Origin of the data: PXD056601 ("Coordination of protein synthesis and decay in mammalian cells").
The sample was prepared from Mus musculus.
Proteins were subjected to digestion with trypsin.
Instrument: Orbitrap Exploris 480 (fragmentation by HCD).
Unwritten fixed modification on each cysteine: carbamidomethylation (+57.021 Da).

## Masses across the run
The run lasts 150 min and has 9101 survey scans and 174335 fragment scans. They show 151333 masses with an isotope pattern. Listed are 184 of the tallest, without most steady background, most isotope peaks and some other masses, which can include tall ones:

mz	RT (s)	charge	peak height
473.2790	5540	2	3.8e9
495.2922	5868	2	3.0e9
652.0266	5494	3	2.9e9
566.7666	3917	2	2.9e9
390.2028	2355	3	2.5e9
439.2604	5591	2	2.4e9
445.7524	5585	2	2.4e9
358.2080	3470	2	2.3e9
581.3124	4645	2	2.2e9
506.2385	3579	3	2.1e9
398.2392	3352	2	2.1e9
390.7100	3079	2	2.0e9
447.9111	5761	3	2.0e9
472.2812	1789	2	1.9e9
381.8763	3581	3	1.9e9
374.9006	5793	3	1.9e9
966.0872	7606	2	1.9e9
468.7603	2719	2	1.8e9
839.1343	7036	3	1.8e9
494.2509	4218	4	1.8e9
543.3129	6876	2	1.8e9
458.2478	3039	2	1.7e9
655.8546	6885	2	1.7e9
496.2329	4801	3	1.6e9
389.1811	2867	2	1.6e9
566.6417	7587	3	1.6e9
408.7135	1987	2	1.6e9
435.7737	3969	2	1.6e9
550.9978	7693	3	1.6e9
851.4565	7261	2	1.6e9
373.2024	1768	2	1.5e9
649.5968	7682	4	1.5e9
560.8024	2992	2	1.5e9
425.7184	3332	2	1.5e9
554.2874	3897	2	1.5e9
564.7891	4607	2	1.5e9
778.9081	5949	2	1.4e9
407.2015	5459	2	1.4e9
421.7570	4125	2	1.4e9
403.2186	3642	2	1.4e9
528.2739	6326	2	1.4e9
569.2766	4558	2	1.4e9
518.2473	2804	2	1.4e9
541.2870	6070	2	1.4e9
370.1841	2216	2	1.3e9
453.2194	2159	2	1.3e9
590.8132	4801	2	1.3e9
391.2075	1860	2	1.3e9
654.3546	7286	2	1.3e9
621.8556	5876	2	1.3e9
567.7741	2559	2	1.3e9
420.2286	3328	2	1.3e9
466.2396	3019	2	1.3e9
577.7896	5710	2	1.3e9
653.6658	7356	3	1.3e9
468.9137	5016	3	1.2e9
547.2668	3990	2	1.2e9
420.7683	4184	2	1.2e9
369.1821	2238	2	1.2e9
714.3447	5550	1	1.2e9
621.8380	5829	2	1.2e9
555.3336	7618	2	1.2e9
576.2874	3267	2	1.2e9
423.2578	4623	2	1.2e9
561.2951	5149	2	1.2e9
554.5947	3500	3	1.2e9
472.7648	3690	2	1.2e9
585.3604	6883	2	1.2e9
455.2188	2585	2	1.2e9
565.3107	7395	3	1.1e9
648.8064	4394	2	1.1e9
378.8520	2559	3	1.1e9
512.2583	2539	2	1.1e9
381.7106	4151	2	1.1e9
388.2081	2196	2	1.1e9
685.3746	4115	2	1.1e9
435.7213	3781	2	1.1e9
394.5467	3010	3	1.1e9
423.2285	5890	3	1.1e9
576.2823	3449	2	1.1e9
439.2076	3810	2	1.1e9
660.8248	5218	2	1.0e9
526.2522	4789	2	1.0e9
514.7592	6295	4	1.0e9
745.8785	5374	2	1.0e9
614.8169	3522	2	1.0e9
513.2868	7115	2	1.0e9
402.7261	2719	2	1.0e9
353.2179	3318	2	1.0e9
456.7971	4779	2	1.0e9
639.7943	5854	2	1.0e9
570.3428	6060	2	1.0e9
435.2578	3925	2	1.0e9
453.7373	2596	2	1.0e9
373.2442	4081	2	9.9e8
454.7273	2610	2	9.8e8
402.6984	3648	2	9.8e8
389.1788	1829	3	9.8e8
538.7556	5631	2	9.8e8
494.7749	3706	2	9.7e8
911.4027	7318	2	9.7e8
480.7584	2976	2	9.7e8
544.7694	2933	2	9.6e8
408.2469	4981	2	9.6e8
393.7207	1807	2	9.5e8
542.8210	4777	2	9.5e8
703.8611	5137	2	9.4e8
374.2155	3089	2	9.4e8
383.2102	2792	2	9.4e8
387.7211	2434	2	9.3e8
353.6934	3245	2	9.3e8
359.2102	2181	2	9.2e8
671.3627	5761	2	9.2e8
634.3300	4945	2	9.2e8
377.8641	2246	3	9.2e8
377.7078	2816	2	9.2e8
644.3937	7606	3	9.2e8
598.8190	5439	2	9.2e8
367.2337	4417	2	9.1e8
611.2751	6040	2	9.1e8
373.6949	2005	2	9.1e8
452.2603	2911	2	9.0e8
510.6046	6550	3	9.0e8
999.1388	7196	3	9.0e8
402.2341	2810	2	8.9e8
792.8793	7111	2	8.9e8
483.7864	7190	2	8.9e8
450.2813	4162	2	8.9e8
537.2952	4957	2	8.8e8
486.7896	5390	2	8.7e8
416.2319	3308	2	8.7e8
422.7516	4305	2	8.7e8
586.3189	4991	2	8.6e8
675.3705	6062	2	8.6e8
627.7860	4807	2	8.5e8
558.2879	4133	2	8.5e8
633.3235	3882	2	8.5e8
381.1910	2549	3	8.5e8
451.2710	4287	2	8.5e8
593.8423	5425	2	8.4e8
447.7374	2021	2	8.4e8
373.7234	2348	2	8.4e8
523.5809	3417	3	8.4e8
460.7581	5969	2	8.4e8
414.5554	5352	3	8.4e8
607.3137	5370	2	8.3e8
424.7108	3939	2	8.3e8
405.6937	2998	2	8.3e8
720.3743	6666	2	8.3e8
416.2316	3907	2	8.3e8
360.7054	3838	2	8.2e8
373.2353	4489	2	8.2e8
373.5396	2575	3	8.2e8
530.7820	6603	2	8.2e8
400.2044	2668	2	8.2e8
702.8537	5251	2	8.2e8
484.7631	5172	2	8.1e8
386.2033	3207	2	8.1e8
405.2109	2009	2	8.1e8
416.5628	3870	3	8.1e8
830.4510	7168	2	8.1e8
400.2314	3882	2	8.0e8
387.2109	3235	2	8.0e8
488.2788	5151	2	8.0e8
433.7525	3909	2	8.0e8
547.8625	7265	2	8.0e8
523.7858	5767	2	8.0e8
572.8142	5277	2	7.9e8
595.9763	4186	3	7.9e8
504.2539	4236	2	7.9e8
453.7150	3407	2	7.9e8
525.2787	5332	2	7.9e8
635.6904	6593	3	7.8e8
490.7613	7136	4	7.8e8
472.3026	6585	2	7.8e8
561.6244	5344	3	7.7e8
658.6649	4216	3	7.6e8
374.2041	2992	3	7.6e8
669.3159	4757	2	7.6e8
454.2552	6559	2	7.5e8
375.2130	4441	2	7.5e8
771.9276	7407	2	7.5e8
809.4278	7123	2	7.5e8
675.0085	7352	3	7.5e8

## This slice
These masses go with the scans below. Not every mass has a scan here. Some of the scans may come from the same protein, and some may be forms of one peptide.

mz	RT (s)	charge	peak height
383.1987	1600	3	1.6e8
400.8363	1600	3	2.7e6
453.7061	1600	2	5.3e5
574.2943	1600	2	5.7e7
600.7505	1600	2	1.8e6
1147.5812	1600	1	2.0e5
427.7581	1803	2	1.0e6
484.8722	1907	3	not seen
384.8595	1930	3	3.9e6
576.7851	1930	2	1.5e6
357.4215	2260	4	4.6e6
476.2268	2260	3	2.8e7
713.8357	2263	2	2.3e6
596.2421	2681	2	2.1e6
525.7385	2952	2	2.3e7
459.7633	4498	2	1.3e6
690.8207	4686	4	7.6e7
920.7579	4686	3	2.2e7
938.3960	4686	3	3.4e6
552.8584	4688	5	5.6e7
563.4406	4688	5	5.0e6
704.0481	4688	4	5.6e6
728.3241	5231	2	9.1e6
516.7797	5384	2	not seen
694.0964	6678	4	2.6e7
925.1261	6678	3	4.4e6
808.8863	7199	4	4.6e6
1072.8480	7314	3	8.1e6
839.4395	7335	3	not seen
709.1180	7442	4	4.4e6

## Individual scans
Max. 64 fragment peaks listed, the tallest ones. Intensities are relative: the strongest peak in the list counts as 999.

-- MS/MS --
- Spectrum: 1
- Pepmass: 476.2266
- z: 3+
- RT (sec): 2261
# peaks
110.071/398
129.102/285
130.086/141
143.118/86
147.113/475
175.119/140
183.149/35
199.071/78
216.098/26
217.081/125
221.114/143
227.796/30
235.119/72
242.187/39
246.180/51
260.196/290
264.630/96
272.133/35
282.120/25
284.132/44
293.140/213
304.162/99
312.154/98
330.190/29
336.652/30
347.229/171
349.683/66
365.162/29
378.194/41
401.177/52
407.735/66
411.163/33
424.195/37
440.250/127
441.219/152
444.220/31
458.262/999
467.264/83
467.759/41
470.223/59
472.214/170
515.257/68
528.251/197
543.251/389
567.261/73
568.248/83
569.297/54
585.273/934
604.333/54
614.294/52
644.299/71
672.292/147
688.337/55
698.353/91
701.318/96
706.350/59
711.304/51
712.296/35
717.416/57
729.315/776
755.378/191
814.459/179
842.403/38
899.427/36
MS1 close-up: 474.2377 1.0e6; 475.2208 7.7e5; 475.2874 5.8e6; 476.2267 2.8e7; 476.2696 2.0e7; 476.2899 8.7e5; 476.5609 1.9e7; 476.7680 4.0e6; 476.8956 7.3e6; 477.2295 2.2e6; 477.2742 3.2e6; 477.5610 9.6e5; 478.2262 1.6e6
Best match: DREAAEGLGSHER (very strong)
Source protein: Calpain-2 catalytic subunit (Capn2, O08529)
Peak assignments:
110.071 → immonium H
175.119 → y1
221.114 → y3^2+
264.630 → y4^2+
272.133 → b2
282.120 → internal GSH
284.132 → y5-18^2+
293.140 → y5^2+
304.162 → y2
336.652 → b6^2+
349.683 → y6^2+
365.162 → b7^2+
378.194 → y7^2+
401.177 → b3
411.163 → internal GSHE
424.195 → y3-17
441.219 → y3
444.220 → a4
470.223 → prec-18^3+
472.214 → b4
515.257 → a5
528.251 → y4
543.251 → b5
567.261 → y5-18
568.248 → y5-17
585.273 → y5
644.299 → a6
672.292 → b6
698.353 → y6
701.318 → a7
711.304 → b7-18
712.296 → b7-17
729.315 → b7
755.378 → y7
842.403 → b8
899.427 → b9

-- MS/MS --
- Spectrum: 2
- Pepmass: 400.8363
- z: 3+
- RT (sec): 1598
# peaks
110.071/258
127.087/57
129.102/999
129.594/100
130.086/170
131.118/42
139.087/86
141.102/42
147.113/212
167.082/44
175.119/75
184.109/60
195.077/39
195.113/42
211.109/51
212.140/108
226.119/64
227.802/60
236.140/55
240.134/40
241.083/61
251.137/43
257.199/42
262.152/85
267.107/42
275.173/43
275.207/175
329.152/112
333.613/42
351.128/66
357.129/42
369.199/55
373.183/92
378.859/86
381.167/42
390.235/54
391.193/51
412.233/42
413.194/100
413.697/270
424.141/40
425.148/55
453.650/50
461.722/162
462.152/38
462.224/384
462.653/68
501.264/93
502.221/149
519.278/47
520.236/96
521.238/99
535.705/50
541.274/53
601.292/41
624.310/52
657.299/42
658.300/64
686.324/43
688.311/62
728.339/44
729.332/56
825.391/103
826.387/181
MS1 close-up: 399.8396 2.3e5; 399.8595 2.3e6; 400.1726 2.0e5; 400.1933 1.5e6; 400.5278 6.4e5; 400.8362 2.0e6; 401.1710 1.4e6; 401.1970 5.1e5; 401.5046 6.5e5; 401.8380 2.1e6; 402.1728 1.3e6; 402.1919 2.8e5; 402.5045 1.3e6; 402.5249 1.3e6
Best match: LKEEEEDKK, carrying an iron(III) ion in place of three protons (+52.911 Da) at an undetermined site (strong)
Source protein: Calreticulin (Calr, P14211)
Peak assignments:
129.102 → y1-18
129.594 → y2-17^2+
130.086 → y1-17
147.113 → y1
251.137 → y4-18^2+
257.199 → y2-18
275.207 → y2
390.235 → y3
424.141 → b3
501.264 → y4-18
519.278 → y4

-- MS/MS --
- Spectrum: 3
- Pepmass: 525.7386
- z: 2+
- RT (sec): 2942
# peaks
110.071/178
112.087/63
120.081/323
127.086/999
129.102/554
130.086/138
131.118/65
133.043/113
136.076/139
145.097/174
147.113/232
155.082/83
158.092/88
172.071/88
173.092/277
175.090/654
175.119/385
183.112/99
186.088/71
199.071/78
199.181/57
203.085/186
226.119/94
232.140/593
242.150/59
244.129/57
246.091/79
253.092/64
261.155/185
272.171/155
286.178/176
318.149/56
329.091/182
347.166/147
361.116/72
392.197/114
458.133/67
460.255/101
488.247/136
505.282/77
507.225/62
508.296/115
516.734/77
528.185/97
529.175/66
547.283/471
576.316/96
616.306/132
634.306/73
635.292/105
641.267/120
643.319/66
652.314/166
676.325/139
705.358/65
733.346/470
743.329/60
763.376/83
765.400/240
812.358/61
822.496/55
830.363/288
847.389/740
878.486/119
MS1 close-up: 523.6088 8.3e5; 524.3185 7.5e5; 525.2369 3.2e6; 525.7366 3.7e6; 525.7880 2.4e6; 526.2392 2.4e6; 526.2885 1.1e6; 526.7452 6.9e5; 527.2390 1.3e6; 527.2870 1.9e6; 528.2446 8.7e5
Best match: QGCEALMNK (very strong)
Source protein: Frizzled-2 (Fzd2, Q9JIP6) (or a close relative)
Peak assignments:
129.102 → y1-18
130.086 → y1-17
133.043 → immonium C(cam)
147.113 → y1
158.092 → a2
186.088 → b2
244.129 → y2-17
261.155 → y2
329.091 → b3-17
361.116 → internal CEA
392.197 → y3
458.133 → b4-17
505.282 → y4
516.734 → prec-18^2+
528.185 → b5-18
529.175 → b5-17
576.316 → y5
641.267 → b6-18
705.358 → y6
Apparently also in the isolation window: AMNGESLDGR (2+), giving y1 175.119, b2 203.085, y2 232.140, y3 347.166, y5 547.283, y6 676.325, y7 733.346, y8 847.389

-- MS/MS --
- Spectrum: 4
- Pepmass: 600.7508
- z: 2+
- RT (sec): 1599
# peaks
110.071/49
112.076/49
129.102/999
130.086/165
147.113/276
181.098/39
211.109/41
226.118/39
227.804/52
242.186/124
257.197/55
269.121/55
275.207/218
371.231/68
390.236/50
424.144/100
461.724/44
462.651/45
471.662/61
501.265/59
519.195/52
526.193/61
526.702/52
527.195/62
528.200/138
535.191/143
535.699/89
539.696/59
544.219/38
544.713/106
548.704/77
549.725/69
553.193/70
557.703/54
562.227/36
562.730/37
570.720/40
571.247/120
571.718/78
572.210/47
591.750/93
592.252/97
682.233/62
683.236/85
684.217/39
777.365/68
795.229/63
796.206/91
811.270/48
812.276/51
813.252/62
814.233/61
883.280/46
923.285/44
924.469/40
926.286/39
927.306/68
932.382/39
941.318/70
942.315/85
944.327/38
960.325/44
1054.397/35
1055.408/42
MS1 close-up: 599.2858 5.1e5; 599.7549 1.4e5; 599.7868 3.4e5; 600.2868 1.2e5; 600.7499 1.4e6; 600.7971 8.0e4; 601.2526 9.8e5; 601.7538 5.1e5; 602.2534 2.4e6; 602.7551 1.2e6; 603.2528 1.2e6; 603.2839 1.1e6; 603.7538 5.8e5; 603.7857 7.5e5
The same neutral mass as scan 2, in a different charge state and at about the same time. Shared peaks include scan 2's b3, y1, y2 and y3.
Best match: LKEEEEDKK + an iron(III) ion in place of three protons (+52.911 Da) (site open) (strong)
Source protein: Calreticulin (Calr, P14211)
Peak assignments:
129.102 → y1-18
130.086 → y1-17
147.113 → y1
242.186 → b2
257.197 → y2-18
275.207 → y2
390.236 → y3
424.144 → b3
501.265 → y4-18
519.195 → b8-17^2+
535.699 → y8-17^2+
544.219 → y8^2+
553.193 → b4
591.750 → prec-18^2+
592.252 → prec-18^2+ isotope
682.233 → b5
777.365 → y6
811.270 → b6
926.286 → b7
941.318 → y7-18
1054.397 → b8
1055.408 → b8 isotope

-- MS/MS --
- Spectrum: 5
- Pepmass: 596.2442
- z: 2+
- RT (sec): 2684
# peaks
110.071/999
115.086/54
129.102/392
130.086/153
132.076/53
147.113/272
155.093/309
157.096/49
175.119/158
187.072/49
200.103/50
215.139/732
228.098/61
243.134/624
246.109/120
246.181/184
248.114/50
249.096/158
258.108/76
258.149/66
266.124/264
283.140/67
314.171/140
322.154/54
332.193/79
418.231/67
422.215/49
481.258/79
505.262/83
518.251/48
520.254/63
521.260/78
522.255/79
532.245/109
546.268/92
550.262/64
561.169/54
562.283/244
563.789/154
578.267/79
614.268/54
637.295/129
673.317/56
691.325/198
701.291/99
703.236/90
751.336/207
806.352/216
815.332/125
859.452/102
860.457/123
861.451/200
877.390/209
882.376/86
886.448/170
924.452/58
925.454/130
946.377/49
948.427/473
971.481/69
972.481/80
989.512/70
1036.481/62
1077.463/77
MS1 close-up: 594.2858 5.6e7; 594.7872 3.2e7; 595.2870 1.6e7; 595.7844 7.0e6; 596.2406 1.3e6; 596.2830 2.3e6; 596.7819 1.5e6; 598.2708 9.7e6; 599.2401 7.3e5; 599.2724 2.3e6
Best match: SGTMNSYEM[+15.9949]R (strong)
Source protein: Calpain-2 catalytic subunit (Capn2, O08529)
Peak assignments:
175.119 → y1
228.098 → b3-18
246.109 → b3
322.154 → y2
550.262 → y4-64
614.268 → y4
637.295 → y5-64
701.291 → y5
751.336 → y6-64
815.332 → y6
882.376 → y7-64
946.377 → y7

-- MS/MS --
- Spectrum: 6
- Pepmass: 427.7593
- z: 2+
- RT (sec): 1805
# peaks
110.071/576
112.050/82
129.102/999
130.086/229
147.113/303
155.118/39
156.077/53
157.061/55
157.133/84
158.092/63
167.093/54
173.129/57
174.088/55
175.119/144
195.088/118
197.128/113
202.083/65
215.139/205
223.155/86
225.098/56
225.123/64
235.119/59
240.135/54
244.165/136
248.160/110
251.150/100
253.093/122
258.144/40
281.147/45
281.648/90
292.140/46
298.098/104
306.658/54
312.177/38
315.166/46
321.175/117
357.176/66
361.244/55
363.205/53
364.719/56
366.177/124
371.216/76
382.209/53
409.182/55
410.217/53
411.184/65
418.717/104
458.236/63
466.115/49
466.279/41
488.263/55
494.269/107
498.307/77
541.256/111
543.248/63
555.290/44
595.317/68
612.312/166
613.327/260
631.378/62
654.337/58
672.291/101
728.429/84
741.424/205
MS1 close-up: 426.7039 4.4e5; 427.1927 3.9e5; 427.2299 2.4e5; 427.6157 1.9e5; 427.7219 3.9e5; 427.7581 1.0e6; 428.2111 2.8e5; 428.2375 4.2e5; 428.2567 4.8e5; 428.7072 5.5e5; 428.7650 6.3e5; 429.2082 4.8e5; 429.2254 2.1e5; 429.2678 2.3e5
Best match: IKDHITK (very strong)
Source protein: Centrosomal protein of 170 kDa protein B (Cep170b, Q80U49)
Peak assignments:
110.071 → immonium H
129.102 → y1-18
130.086 → y1-17
147.113 → y1
248.160 → y2
361.244 → y3
366.177 → internal DHI
371.216 → y6^2+
466.279 → a4
494.269 → b4
498.307 → y4
595.317 → y5-18
613.327 → y5
741.424 → y6

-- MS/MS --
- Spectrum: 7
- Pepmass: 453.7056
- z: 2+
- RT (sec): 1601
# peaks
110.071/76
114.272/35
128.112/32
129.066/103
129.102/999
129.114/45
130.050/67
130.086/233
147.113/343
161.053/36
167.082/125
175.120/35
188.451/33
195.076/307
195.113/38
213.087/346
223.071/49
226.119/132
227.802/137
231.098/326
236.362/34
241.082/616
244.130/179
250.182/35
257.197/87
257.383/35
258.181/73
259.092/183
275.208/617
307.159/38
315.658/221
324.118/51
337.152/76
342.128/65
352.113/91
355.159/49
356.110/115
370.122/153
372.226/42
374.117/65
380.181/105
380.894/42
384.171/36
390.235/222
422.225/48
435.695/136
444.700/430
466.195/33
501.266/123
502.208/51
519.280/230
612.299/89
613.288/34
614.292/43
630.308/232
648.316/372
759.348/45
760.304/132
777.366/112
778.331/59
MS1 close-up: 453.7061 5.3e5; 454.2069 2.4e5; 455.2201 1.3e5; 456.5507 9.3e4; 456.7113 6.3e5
Against scan 4, this peptide measures about 294.09 Da lighter. Recurring here: scan 4's y1, y2, y3 and y6. Shifted by that mass: scan 4's b8 to 760.304 (b6 here).
Best match: EEEEDKK (very strong)
Source protein: Calreticulin (Calr, P14211) (or a close relative)
Peak assignments:
129.102 → y1-18
130.086 → y1-17
147.113 → y1
231.098 → a2
241.082 → b2-18
244.130 → internal DK
257.197 → y2-18
258.181 → y2-17
259.092 → b2
275.208 → y2
315.658 → y5-18^2+
356.110 → internal EED-18
370.122 → b3-18
372.226 → y3-18
374.117 → internal EED
380.181 → y6-18^2+
390.235 → y3
444.700 → prec-18^2+
501.266 → y4-18
519.280 → y4
630.308 → y5-18
648.316 → y5
759.348 → y6-18
760.304 → b6
777.366 → y6

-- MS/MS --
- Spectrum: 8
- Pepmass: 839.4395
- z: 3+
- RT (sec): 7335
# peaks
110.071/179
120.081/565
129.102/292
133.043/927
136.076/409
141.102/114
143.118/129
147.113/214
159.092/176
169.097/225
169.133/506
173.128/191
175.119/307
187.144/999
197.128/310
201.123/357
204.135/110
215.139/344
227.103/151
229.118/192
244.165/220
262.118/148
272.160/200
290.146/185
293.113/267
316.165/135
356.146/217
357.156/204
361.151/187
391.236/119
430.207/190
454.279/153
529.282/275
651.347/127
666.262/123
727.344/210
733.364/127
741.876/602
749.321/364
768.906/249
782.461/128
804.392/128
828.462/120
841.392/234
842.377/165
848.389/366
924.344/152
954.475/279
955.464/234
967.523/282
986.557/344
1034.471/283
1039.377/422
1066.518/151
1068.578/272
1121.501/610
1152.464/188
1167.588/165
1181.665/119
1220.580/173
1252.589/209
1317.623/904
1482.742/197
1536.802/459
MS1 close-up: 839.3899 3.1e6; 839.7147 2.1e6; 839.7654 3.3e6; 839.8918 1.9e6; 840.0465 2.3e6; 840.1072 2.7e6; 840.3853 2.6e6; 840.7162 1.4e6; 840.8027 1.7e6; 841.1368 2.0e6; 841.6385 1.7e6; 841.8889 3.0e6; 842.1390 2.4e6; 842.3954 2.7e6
Best match: TIGFGIYEVPEELTGQTNIHLGK (strong)
Source protein: Calpain-2 catalytic subunit (Capn2, O08529)
Peak assignments:
110.071 → immonium H
120.081 → immonium F
129.102 → y1-18
136.076 → immonium Y
147.113 → y1
187.144 → a2
197.128 → b2-18
204.135 → y2
215.139 → b2
244.165 → a3
262.118 → internal GFG
272.160 → b3
356.146 → internal PEE
454.279 → y4
768.906 → y14^2+
782.461 → y7
967.523 → y9
1068.578 → y10
1181.665 → y11
1317.623 → b12-18
1536.802 → y14

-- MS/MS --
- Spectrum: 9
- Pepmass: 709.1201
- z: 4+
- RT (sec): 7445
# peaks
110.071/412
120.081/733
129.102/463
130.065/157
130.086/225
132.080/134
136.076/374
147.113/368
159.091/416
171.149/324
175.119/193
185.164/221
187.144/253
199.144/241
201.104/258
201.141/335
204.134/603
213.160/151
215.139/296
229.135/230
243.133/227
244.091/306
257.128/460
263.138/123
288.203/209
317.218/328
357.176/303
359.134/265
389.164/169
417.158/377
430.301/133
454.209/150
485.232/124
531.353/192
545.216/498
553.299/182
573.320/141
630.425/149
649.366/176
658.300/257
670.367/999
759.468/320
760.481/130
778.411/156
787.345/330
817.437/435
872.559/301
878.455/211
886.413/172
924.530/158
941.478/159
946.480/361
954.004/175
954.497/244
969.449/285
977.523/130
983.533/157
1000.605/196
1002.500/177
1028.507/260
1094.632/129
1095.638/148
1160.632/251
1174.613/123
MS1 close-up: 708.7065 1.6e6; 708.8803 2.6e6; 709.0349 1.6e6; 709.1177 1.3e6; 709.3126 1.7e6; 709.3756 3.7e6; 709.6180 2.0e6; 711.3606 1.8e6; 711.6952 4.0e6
Best match: QDIITLQDPTNLDKFNVSNFFHVK (strong)
Source protein: RING-type E3 ubiquitin-protein ligase PPIL2 (Ppil2, Q9D787)
Peak assignments:
110.071 → immonium H
120.081 → immonium F
129.102 → y1-18
130.086 → y1-17
147.113 → y1
244.091 → b2
357.176 → b3
553.299 → b5-18
878.455 → y7
954.004 → y16^2+
954.497 → y16^2+ isotope
977.523 → y8
1002.500 → y17-18^2+
Apparently also in the isolation window: WGDIEFPPPFGR (2+), giving y1 175.119, b3 359.134, y6 670.367, y7 817.437, y8 946.480

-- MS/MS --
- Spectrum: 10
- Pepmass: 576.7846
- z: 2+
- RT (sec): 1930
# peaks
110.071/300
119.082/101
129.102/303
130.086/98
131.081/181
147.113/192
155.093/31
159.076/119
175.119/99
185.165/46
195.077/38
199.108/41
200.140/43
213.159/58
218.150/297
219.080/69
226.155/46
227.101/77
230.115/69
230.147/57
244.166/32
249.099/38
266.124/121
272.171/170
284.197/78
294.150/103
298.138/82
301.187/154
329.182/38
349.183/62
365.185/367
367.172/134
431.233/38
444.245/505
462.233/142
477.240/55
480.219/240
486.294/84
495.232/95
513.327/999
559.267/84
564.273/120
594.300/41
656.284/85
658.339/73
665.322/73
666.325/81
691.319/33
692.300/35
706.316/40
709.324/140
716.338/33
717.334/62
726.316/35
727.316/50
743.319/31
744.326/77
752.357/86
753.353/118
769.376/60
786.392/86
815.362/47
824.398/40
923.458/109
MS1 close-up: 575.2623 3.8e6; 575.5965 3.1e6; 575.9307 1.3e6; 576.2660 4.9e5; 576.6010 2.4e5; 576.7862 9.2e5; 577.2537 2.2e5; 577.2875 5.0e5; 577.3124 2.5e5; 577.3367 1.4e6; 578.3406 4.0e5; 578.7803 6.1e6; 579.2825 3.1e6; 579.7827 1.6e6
Best match: TQHQVDPEAK (very strong)
Source protein: RING-type E3 ubiquitin-protein ligase PPIL2 (Ppil2, Q9D787)
Peak assignments:
110.071 → immonium H
129.102 → y1-18
130.086 → y1-17
147.113 → y1
200.140 → y2-18
218.150 → y2
230.115 → b2
298.138 → internal PEA
329.182 → y3-18
367.172 → b3
444.245 → y4
462.233 → y8^2+
480.219 → internal HQVD
495.232 → b4
559.267 → y5
594.300 → b5
658.339 → y6
691.319 → b6-18
692.300 → b6-17
709.324 → b6
769.376 → y7-17
786.392 → y7
923.458 → y8
Apparently also in the isolation window: SAPKEDDASASTSQSSR (3+), giving b2 159.076, y1 175.119, y3 349.183, y4 477.240, y5 564.273, y6 665.322, b7 743.319, y7 752.357

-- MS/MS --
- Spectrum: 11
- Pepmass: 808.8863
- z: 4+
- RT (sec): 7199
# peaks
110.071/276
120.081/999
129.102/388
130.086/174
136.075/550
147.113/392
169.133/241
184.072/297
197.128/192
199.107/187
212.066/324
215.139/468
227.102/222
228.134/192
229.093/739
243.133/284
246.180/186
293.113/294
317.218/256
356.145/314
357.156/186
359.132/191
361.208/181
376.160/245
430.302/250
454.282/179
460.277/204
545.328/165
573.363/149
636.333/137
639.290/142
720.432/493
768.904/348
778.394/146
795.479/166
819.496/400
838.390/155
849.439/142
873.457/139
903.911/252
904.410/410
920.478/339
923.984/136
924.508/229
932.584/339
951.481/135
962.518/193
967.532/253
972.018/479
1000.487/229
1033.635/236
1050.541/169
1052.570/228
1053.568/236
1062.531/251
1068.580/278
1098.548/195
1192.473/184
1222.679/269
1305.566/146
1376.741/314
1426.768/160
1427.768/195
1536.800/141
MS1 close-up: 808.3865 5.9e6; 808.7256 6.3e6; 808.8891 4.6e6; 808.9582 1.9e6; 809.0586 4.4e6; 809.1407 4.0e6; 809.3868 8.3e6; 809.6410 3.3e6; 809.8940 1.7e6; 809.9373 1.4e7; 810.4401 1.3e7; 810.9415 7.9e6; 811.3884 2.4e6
Relative to scan 8, the neutral mass is about 716.22 Da heavier. Recurring here: scan 8's y1, y4, y9, y10, y14 and y14^2+.
Best match: MGEDM[+15.9949]HTIGFGIYEVPEELTGQTNIHLGK (moderate); or M[+15.9949]GEDMHTIGFGIYEVPEELTGQTNIHLGK (very weak)
Same sequence; the site is what is uncertain.
Source protein: Calpain-2 catalytic subunit (Capn2, O08529)
Peak assignments for the leading candidate:
110.071 → immonium H
120.081 → immonium F
129.102 → y1-18
130.086 → y1-17
136.075 → immonium Y
147.113 → y1
317.218 → y3
356.145 → internal PEE
454.282 → y4
768.904 → y14^2+
967.532 → y9
1068.580 → y10
1192.473 → b11
1305.566 → b12
1536.800 → y14

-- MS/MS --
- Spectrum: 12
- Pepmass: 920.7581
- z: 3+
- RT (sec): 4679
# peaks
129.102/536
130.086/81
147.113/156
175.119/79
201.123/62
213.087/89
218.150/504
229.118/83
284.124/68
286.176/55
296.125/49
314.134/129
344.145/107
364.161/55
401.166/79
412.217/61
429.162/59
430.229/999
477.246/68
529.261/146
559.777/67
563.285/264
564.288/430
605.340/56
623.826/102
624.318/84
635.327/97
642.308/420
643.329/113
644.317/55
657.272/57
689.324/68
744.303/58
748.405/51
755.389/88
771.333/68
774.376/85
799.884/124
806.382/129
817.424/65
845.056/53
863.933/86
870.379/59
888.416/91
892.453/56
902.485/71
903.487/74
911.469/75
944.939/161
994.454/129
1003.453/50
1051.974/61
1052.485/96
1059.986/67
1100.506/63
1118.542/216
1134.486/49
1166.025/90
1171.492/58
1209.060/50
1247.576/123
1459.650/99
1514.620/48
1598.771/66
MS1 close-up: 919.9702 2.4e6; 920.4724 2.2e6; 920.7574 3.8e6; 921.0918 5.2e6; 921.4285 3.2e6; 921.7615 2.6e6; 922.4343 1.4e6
Best match: IDDPTDSKPEDWDKPEHIPDPDAK (very strong)
Source protein: Calreticulin (Calr, P14211)
Peak assignments:
129.102 → y1-18
130.086 → y1-17
147.113 → y1
201.123 → a2
213.087 → internal DP
218.150 → y2
229.118 → b2
284.124 → internal PDA
296.125 → internal DPT-18
314.134 → internal DPT
344.145 → b3
364.161 → internal PEH
401.166 → internal PTDS
412.217 → y4-18
429.162 → internal DDPT
430.229 → y4
477.246 → internal PEHI
529.261 → internal PTDSK
559.777 → y10^2+
623.826 → y11^2+
642.308 → y6
657.272 → b6
689.324 → internal PEHIPD
744.303 → b7
755.389 → y7
771.333 → internal PEDWDK
774.376 → y13^2+
806.382 → y21^3+
892.453 → y8
944.939 → y16^2+
1003.453 → b17^2+
1059.986 → b18^2+
1118.542 → y10
1166.025 → b20^2+
1209.060 → y21^2+
1514.620 → b13

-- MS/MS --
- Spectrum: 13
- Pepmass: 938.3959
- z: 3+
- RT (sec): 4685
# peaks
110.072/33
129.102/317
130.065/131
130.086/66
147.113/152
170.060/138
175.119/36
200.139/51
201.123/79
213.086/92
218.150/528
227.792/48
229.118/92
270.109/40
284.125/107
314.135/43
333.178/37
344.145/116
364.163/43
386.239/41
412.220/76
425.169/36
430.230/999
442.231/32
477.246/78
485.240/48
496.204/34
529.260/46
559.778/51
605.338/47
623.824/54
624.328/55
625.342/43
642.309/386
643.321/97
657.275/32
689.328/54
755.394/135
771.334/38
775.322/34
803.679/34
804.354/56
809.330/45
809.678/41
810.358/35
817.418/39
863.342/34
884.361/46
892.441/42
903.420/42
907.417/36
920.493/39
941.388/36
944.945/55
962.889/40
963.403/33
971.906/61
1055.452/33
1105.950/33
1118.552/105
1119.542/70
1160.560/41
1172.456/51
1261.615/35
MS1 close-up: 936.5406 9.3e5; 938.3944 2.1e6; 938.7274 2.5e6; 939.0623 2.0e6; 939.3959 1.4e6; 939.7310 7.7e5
Against scan 12, the neutral mass is about 52.91 Da heavier. The peaks in common include that scan's y1, y2, y4, y6, y7, y10, y10^2+ and y11^2+.
Best match: IDDPTDSKPEDWDKPEHIPDPDAK plus an iron(III) ion in place of three protons (+52.911 Da), site not determined (strong)
Source protein: Calreticulin (Calr, P14211)
Peak assignments:
110.072 → immonium H
129.102 → y1-18
130.086 → y1-17
147.113 → y1
200.139 → y2-18
201.123 → a2
213.086 → internal DP
218.150 → y2
229.118 → b2
284.125 → internal PDA
314.135 → internal DPT
333.178 → y3
344.145 → b3
364.163 → internal PEH
412.220 → y4-18
425.169 → internal PDPD
430.230 → y4
442.231 → internal SKPE
477.246 → internal PEHI
496.204 → internal PDPDA
529.260 → internal PTDSK
559.778 → y10^2+
623.824 → y11^2+
624.328 → y11^2+ isotope
642.309 → y6
657.275 → b6
689.328 → internal PEHIPD
755.394 → y7
962.889 → y16-17^2+
1118.552 → y10

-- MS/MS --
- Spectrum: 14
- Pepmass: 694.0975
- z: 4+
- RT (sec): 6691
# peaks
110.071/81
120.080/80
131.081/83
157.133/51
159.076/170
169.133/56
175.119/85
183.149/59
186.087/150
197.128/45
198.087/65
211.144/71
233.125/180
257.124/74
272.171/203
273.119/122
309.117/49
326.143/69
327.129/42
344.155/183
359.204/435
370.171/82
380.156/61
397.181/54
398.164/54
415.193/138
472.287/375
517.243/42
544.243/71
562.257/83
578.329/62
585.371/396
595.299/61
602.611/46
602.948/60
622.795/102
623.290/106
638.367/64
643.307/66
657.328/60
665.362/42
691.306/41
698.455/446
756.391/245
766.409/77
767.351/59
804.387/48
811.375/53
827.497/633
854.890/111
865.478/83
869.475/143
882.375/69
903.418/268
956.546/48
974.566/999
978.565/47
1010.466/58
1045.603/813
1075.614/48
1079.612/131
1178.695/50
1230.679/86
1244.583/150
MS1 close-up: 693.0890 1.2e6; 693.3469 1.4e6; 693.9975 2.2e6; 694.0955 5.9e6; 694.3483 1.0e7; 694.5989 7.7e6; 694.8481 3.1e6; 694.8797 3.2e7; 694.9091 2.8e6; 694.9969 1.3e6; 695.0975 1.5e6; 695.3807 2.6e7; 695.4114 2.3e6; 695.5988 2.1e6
Best match: LPPGEYVLVPSTFEPHKDGDFCIR (very strong)
Source protein: Calpain-2 catalytic subunit (Capn2, O08529)
Peak assignments:
110.071 → immonium H
120.080 → immonium F
175.119 → y1
183.149 → a2
211.144 → b2
595.299 → y4
602.611 → y15^3+
602.948 → y15^3+ isotope
622.795 → y10^2+
657.328 → b6
756.391 → b7
767.351 → y6
811.375 → y13^2+
854.890 → y14^2+
869.475 → b8
882.375 → y7
903.418 → y15^2+
1010.466 → y8
1244.583 → y10
Apparently also in the isolation window: ASGQAFELILSPR (2+), giving b2 159.076, y2 272.171, b4 344.155, y3 359.204, b5 415.193, y4 472.287, y5 585.371, b7 691.306, y6 698.455, b8 804.387, y7 827.497, y8 974.566, y9 1045.603, y11 1230.679

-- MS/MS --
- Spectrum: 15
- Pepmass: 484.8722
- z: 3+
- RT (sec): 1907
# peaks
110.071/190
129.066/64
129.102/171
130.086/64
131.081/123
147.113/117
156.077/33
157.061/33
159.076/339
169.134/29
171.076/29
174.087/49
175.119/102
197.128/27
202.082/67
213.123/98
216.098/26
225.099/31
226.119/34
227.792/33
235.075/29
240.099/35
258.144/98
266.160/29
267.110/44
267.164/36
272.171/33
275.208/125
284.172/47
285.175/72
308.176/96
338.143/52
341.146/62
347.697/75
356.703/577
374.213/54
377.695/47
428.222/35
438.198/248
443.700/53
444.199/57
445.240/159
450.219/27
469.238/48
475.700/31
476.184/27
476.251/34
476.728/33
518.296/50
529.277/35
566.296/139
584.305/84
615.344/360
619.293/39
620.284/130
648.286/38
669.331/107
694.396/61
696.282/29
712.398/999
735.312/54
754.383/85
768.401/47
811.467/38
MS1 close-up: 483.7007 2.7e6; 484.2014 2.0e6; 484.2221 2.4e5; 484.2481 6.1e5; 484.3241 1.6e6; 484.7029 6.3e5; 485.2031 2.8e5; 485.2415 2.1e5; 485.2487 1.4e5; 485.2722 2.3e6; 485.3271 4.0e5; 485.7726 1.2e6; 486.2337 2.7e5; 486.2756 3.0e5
Best match: GDKDESSDGGMAQR (weak)
Source protein: Centrosomal protein of 170 kDa protein B (Cep170b, Q80U49), if the peptide is right
Peak assignments:
175.119 → y1
374.213 → y3
619.293 → y6

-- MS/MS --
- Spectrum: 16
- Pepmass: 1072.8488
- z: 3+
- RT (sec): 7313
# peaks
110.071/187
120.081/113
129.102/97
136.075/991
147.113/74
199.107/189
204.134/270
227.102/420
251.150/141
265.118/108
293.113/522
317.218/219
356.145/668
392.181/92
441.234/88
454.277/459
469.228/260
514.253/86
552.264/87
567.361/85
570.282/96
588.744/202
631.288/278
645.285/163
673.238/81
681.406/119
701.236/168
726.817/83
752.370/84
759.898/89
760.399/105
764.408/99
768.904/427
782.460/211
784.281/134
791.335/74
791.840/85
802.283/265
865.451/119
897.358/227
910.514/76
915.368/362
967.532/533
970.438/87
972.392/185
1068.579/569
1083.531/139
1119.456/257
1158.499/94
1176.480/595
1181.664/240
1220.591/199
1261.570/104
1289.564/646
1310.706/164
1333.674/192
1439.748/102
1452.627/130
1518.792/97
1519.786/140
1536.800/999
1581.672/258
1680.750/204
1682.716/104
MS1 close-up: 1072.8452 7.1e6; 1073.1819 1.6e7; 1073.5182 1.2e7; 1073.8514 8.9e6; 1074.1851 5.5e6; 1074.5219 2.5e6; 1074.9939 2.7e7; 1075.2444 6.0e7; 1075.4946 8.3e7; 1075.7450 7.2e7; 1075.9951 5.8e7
Compared with scan 8, the neutral mass is about 700.23 Da heavier. Shared peaks include scan 8's y1, y2, y4, y9, y10, y11, y14 and y14^2+. Shifted by that mass: that scan's b2 to 915.368 (b8 here), b3 to 972.392 (b9 here).
Best match: MGEDMHTIGFGIYEVPEELTGQTNIHLGK (very strong)
Source protein: Calpain-2 catalytic subunit (Capn2, O08529)
Peak assignments:
110.071 → immonium H
120.081 → immonium F
129.102 → y1-18
136.075 → immonium Y
147.113 → y1
199.107 → internal PE-28
204.134 → y2
227.102 → internal PE
251.150 → internal IH
265.118 → internal YE-28
293.113 → internal YE
317.218 → y3
356.145 → internal PEE
392.181 → internal YEV
454.277 → y4
469.228 → internal PEEL
567.361 → y5
588.744 → b11^2+
645.285 → b12^2+
673.238 → a6
681.406 → y6
701.236 → b6
726.817 → b13^2+
759.898 → y14-18^2+
760.399 → y14-18^2+ isotope
768.904 → y14^2+
784.281 → b7-18
791.335 → b14^2+
791.840 → b14^2+ isotope
802.283 → b7
897.358 → b8-18
910.514 → y8
915.368 → b8
967.532 → y9
972.392 → b9
1068.579 → y10
1119.456 → b10
1176.480 → b11
1181.664 → y11
1261.570 → a12
1289.564 → b12
1310.706 → y12
1439.748 → y13
1452.627 → b13
1518.792 → y14-18
1519.786 → y14-17
1536.800 → y14
1581.672 → b14
1680.750 → b15

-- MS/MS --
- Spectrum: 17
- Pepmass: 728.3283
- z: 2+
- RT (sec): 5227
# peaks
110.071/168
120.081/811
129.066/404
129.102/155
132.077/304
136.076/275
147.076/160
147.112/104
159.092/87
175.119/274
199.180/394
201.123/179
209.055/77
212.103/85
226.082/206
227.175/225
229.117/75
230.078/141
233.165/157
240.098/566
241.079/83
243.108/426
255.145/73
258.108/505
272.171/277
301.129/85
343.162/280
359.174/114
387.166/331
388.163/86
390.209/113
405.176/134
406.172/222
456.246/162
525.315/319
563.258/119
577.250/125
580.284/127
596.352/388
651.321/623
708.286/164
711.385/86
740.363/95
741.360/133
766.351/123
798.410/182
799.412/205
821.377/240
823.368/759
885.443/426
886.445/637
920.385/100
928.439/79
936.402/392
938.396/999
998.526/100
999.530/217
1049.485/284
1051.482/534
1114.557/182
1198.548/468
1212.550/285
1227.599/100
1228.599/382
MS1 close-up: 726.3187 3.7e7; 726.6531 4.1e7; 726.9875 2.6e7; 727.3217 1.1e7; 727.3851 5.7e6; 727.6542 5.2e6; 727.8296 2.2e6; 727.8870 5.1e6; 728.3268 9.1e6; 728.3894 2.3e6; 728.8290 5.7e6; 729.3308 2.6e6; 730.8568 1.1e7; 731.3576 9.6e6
Best match: EQFLDGDAW[+3.9949]TNR (strong)
Source protein: Calreticulin (Calr, P14211)
Peak assignments:
120.081 → immonium F
159.092 → immonium W
175.119 → y1
201.123 → internal LD-28
229.117 → internal LD
240.098 → b2-18
241.079 → b2-17
258.108 → b2
387.166 → b3-18
388.163 → internal W[+3.9949]TN-18
390.209 → y3
405.176 → b3
406.172 → internal W[+3.9949]TN
563.258 → y4-17
580.284 → y4
651.321 → y5
766.351 → y6
823.368 → y7
920.385 → y8-18
938.396 → y8
1051.482 → y9
1198.548 → y10

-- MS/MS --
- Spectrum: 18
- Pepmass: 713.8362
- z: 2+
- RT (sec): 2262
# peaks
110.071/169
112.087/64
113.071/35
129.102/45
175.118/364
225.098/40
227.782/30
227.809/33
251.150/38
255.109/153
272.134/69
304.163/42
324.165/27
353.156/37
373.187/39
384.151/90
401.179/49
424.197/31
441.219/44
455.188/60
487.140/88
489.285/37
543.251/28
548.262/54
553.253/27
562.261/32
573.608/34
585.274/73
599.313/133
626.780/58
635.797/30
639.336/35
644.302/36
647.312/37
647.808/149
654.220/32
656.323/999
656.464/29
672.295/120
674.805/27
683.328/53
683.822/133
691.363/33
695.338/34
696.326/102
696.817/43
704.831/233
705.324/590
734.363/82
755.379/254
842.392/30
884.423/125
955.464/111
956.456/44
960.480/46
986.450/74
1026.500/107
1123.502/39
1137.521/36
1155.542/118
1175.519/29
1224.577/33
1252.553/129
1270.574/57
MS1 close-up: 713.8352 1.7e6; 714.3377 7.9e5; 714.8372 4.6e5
Same neutral mass as scan 1, at another charge and at about the same time. The peaks in common include scan 1's b5, b6, b8, y1, y2, y3, y5 and y7.
Best match: DREAAEGLGSHER (very strong)
Source protein: Calpain-2 catalytic subunit (Capn2, O08529)
Peak assignments:
110.071 → immonium H
112.087 → immonium R-17
175.118 → y1
225.098 → internal SH
255.109 → b2-17
272.134 → b2
304.163 → y2
373.187 → a3
384.151 → b3-17
401.179 → b3
424.197 → y3-17
441.219 → y3
455.188 → b4-17
543.251 → b5
553.253 → b11-18^2+
562.261 → b11^2+
585.274 → y5
626.780 → b12^2+
644.302 → a6
647.312 → y12-18^2+
647.808 → y12-17^2+
656.323 → y12^2+
672.295 → b6
704.831 → prec-18^2+
705.324 → prec-17^2+
755.379 → y7
842.392 → b8
884.423 → y8
955.464 → y9
986.450 → b10
1026.500 → y10
1123.502 → b11
1137.521 → y11-18
1155.542 → y11
1252.553 → b12

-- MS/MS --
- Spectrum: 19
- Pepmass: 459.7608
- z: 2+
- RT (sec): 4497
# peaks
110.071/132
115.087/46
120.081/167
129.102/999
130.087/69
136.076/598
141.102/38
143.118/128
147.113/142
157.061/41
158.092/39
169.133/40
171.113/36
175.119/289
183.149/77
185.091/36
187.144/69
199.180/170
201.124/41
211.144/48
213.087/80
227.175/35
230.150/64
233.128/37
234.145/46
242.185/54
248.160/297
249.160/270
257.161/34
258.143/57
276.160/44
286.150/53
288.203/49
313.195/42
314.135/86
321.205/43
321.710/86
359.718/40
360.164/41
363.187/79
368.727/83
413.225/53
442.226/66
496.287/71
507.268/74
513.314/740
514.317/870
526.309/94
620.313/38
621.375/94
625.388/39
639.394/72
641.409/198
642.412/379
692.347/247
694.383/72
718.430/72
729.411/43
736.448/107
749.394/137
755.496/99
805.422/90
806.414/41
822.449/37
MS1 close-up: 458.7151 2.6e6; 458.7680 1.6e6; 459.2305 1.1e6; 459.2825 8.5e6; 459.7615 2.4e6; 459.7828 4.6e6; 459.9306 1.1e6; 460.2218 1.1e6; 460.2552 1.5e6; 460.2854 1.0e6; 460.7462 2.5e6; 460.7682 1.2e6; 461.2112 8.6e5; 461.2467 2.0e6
Best match: LLGQGAFGR (moderate)
Source protein: Mitogen-activated protein kinase kinase kinase 3 (Map3k3, Q61084) (or a close relative), if the peptide is right
Peak assignments:
120.081 → immonium F
158.092 → y1-17
175.119 → y1
199.180 → a2
227.175 → b2
507.268 → y5
692.347 → y7

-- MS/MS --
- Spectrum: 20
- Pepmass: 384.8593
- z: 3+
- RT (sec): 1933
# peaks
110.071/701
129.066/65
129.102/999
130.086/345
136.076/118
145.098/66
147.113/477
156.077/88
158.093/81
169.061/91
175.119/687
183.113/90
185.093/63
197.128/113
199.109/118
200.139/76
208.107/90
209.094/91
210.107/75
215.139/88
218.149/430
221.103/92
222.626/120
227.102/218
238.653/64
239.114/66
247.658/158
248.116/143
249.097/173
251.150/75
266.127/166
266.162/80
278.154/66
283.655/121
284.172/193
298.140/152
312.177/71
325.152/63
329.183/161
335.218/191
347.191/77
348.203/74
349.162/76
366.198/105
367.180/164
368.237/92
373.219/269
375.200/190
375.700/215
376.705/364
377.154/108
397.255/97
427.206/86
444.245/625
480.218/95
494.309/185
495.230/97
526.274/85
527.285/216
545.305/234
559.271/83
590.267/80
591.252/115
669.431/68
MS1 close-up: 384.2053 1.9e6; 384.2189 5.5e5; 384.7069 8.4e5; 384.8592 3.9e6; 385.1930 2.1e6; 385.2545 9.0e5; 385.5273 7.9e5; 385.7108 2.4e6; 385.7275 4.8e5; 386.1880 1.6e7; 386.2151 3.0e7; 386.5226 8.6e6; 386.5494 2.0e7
The same neutral mass as scan 10, at another charge and at about the same time. The peaks in common include scan 10's b4, y1, y2, y4 and y5.
Best match: TQHQVDPEAK (very strong)
Source protein: RING-type E3 ubiquitin-protein ligase PPIL2 (Ppil2, Q9D787)
Peak assignments:
110.071 → immonium H
129.102 → y1-18
130.086 → y1-17
147.113 → y1
200.139 → y2-18
218.149 → y2
222.626 → y4^2+
239.114 → b4-18^2+
248.116 → b4^2+
298.140 → internal PEA
329.183 → y3-18
347.191 → y3
349.162 → b3-18
444.245 → y4
480.218 → internal HQVD
495.230 → b4
559.271 → y5

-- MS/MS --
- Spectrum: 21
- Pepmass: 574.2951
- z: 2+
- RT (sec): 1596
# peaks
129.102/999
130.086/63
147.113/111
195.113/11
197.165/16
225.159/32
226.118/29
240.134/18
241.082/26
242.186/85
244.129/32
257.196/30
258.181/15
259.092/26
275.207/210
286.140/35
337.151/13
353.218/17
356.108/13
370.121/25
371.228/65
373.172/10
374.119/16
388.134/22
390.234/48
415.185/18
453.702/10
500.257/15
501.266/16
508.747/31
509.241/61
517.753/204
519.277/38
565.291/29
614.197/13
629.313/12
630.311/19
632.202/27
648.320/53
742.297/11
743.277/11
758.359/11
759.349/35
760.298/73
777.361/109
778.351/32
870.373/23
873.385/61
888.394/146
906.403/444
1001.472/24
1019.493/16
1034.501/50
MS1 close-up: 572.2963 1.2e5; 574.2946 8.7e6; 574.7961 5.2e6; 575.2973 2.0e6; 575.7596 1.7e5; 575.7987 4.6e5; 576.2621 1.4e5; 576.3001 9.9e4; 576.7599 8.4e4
Compared with scan 4, this peptide measures about 52.91 Da lighter. The peaks in common include scan 4's b2, y1, y2, y3 and y6. Moved by the same mass: that scan's b3 to 371.228, b5 to 629.313, b6 to 758.359, b7 to 873.385, b8 to 1001.472.
Best match: LKEEEEDKK (very strong)
Source protein: Calreticulin (Calr, P14211)
Peak assignments:
129.102 → y1-18
130.086 → y1-17
147.113 → y1
225.159 → b2-17
241.082 → internal EE-18
242.186 → b2
244.129 → internal DK
257.196 → y2-18
258.181 → y2-17
259.092 → internal EE
275.207 → y2
353.218 → b3-18
356.108 → internal EED-18
371.228 → b3
373.172 → internal EDK
374.119 → internal EED
388.134 → internal EEE
390.234 → y3
453.702 → y7^2+
501.266 → y4-18
508.747 → y8-18^2+
509.241 → y8-17^2+
517.753 → y8^2+
519.277 → y4
565.291 → prec-18^2+
629.313 → b5
630.311 → y5-18
648.320 → y5
758.359 → b6
759.349 → y6-18
777.361 → y6
873.385 → b7
888.394 → y7-18
906.403 → y7
1001.472 → b8
1034.501 → y8

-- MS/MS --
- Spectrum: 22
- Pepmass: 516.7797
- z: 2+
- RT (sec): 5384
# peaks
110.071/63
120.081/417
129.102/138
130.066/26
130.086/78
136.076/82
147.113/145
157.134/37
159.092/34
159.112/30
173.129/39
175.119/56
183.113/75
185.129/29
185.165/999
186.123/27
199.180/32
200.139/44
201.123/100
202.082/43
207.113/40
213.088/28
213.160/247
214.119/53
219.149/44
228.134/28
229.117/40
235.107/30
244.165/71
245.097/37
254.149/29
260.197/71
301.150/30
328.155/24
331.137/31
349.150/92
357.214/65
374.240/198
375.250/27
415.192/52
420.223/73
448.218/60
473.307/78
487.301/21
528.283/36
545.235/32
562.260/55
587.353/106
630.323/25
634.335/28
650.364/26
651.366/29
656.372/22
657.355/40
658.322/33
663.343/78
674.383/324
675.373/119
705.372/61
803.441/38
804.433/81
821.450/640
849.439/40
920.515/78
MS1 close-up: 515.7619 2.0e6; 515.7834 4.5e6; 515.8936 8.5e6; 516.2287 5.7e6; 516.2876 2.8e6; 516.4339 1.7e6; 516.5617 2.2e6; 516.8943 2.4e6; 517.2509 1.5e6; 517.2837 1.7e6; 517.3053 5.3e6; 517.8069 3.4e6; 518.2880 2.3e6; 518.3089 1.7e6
Best match: DLVALQMSR (moderate)
Source protein: Mitogen-activated protein kinase kinase kinase 3 (Map3k3, Q61084), if the peptide is right
Peak assignments:
175.119 → y1
201.123 → a2
229.117 → b2
634.335 → y5
705.372 → y6
804.433 → y7

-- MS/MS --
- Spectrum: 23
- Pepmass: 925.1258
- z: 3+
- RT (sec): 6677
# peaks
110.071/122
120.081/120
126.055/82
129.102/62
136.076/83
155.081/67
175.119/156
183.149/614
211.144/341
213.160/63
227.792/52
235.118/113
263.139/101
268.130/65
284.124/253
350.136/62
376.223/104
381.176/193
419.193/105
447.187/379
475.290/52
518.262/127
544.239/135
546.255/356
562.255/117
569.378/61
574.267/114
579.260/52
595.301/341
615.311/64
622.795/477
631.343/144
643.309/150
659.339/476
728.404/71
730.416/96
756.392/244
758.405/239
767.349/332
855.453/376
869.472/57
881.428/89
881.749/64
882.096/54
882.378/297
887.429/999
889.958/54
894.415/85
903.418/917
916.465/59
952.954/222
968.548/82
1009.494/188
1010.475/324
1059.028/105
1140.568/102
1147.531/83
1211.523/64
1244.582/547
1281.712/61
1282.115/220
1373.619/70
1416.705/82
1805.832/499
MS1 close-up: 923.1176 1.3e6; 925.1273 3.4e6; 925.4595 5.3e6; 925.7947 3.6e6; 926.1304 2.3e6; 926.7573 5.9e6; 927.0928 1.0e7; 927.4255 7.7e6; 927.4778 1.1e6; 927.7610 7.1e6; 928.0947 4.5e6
Same neutral mass as scan 14, at another charge and at about the same time. Shared peaks include scan 14's y1, y4, y6, y7, y8, y10, y10^2+ and y15^2+.
Best match: LPPGEYVLVPSTFEPHKDGDFCIR (very strong)
Source protein: Calpain-2 catalytic subunit (Capn2, O08529)
Peak assignments:
110.071 → immonium H
120.081 → immonium F
136.076 → immonium Y
155.081 → internal PG
175.119 → y1
183.149 → a2
211.144 → b2
213.160 → internal VL
235.118 → internal PH
263.139 → internal YV
284.124 → internal PGE
350.136 → internal GEY
376.223 → internal YVL
381.176 → internal PPGE
447.187 → internal PGEY
475.290 → internal YVLV
544.239 → internal PPGEY
546.255 → internal PGEYV
562.255 → internal PSTFE
574.267 → y9^2+
595.301 → y4
622.795 → y10^2+
643.309 → internal PPGEYV
659.339 → internal PGEYVL
756.392 → b7
767.349 → y6
869.472 → b8
882.378 → y7
887.429 → y23^3+
894.415 → y15-18^2+
903.418 → y15^2+
952.954 → y16^2+
968.548 → b9
1009.494 → y17^2+
1010.475 → y8
1059.028 → y18^2+
1140.568 → y19^2+
1147.531 → y9
1244.582 → y10
1282.115 → y22^2+
1373.619 → y11
1805.832 → y15

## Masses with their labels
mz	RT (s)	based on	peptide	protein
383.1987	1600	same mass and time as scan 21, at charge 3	LKEEEEDKK	Calr
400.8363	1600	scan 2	LKEEEEDKK with an iron(III) ion in place of three protons (+52.911 Da) (unlocalised)	Calr
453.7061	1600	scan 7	EEEEDKK	Calr (or a close relative)
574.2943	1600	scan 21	LKEEEEDKK	Calr
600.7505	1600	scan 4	LKEEEEDKK, carrying an iron(III) ion in place of three protons (+52.911 Da) at an undetermined site	Calr
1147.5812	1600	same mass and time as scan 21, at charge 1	LKEEEEDKK	Calr
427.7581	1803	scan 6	IKDHITK	Cep170b
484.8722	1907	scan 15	GDKDESSDGGMAQR (uncertain)	Cep170b, if the peptide is right
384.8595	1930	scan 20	TQHQVDPEAK	Ppil2
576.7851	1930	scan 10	TQHQVDPEAK	Ppil2
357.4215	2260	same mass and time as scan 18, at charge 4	DREAAEGLGSHER	Capn2
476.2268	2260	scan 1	DREAAEGLGSHER	Capn2
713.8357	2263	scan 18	DREAAEGLGSHER	Capn2
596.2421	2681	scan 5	SGTMNSYEM[+15.9949]R	Capn2
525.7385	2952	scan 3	QGCEALMNK	Fzd2 (or a close relative)
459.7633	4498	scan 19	LLGQGAFGR (uncertain)	Map3k3 (or a close relative), if the peptide is right
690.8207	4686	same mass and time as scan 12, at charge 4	IDDPTDSKPEDWDKPEHIPDPDAK	Calr
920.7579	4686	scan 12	IDDPTDSKPEDWDKPEHIPDPDAK	Calr
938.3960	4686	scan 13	IDDPTDSKPEDWDKPEHIPDPDAK with an iron(III) ion in place of three protons (+52.911 Da); the site is not settled	Calr
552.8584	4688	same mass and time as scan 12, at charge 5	IDDPTDSKPEDWDKPEHIPDPDAK	Calr
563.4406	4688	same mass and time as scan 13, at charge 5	IDDPTDSKPEDWDKPEHIPDPDAK + an iron(III) ion in place of three protons (+52.911 Da) (site open)	Calr
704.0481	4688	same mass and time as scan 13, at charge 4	IDDPTDSKPEDWDKPEHIPDPDAK and an iron(III) ion in place of three protons (+52.911 Da), position not fixed by the fragments	Calr
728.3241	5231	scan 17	EQFLDGDAW[+3.9949]TNR	Calr
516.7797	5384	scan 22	DLVALQMSR (uncertain)	Map3k3, if the peptide is right
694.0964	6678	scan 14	LPPGEYVLVPSTFEPHKDGDFCIR	Capn2
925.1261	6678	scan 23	LPPGEYVLVPSTFEPHKDGDFCIR	Capn2
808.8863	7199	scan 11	MGEDM[+15.9949]HTIGFGIYEVPEELTGQTNIHLGK (site uncertain)	Capn2
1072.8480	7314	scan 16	MGEDMHTIGFGIYEVPEELTGQTNIHLGK	Capn2
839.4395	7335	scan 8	TIGFGIYEVPEELTGQTNIHLGK	Capn2
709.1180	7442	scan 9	QDIITLQDPTNLDKFNVSNFFHVK	Ppil2

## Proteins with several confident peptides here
- Scans 1, 5, 8, 11, 14, 16, 18 and 23: 5 peptides of Calpain-2 catalytic subunit (Capn2, O08529). These scans cover residues 11-23, 422-450, 477-500 and 619-628 of its 700 residues.
- Scans 2, 4, 7, 12, 13, 17 and 21: 4 peptides of Calreticulin (Calr, P14211). These scans cover residues 25-36, 225-248 and 367-375 of its 416 residues. 1 of the peptides could also come from a close relative.
- Scans 9, 10 and 20: 2 peptides of RING-type E3 ubiquitin-protein ligase PPIL2 (Ppil2, Q9D787). These scans cover residues 153-176 and 452-461 of its 521 residues.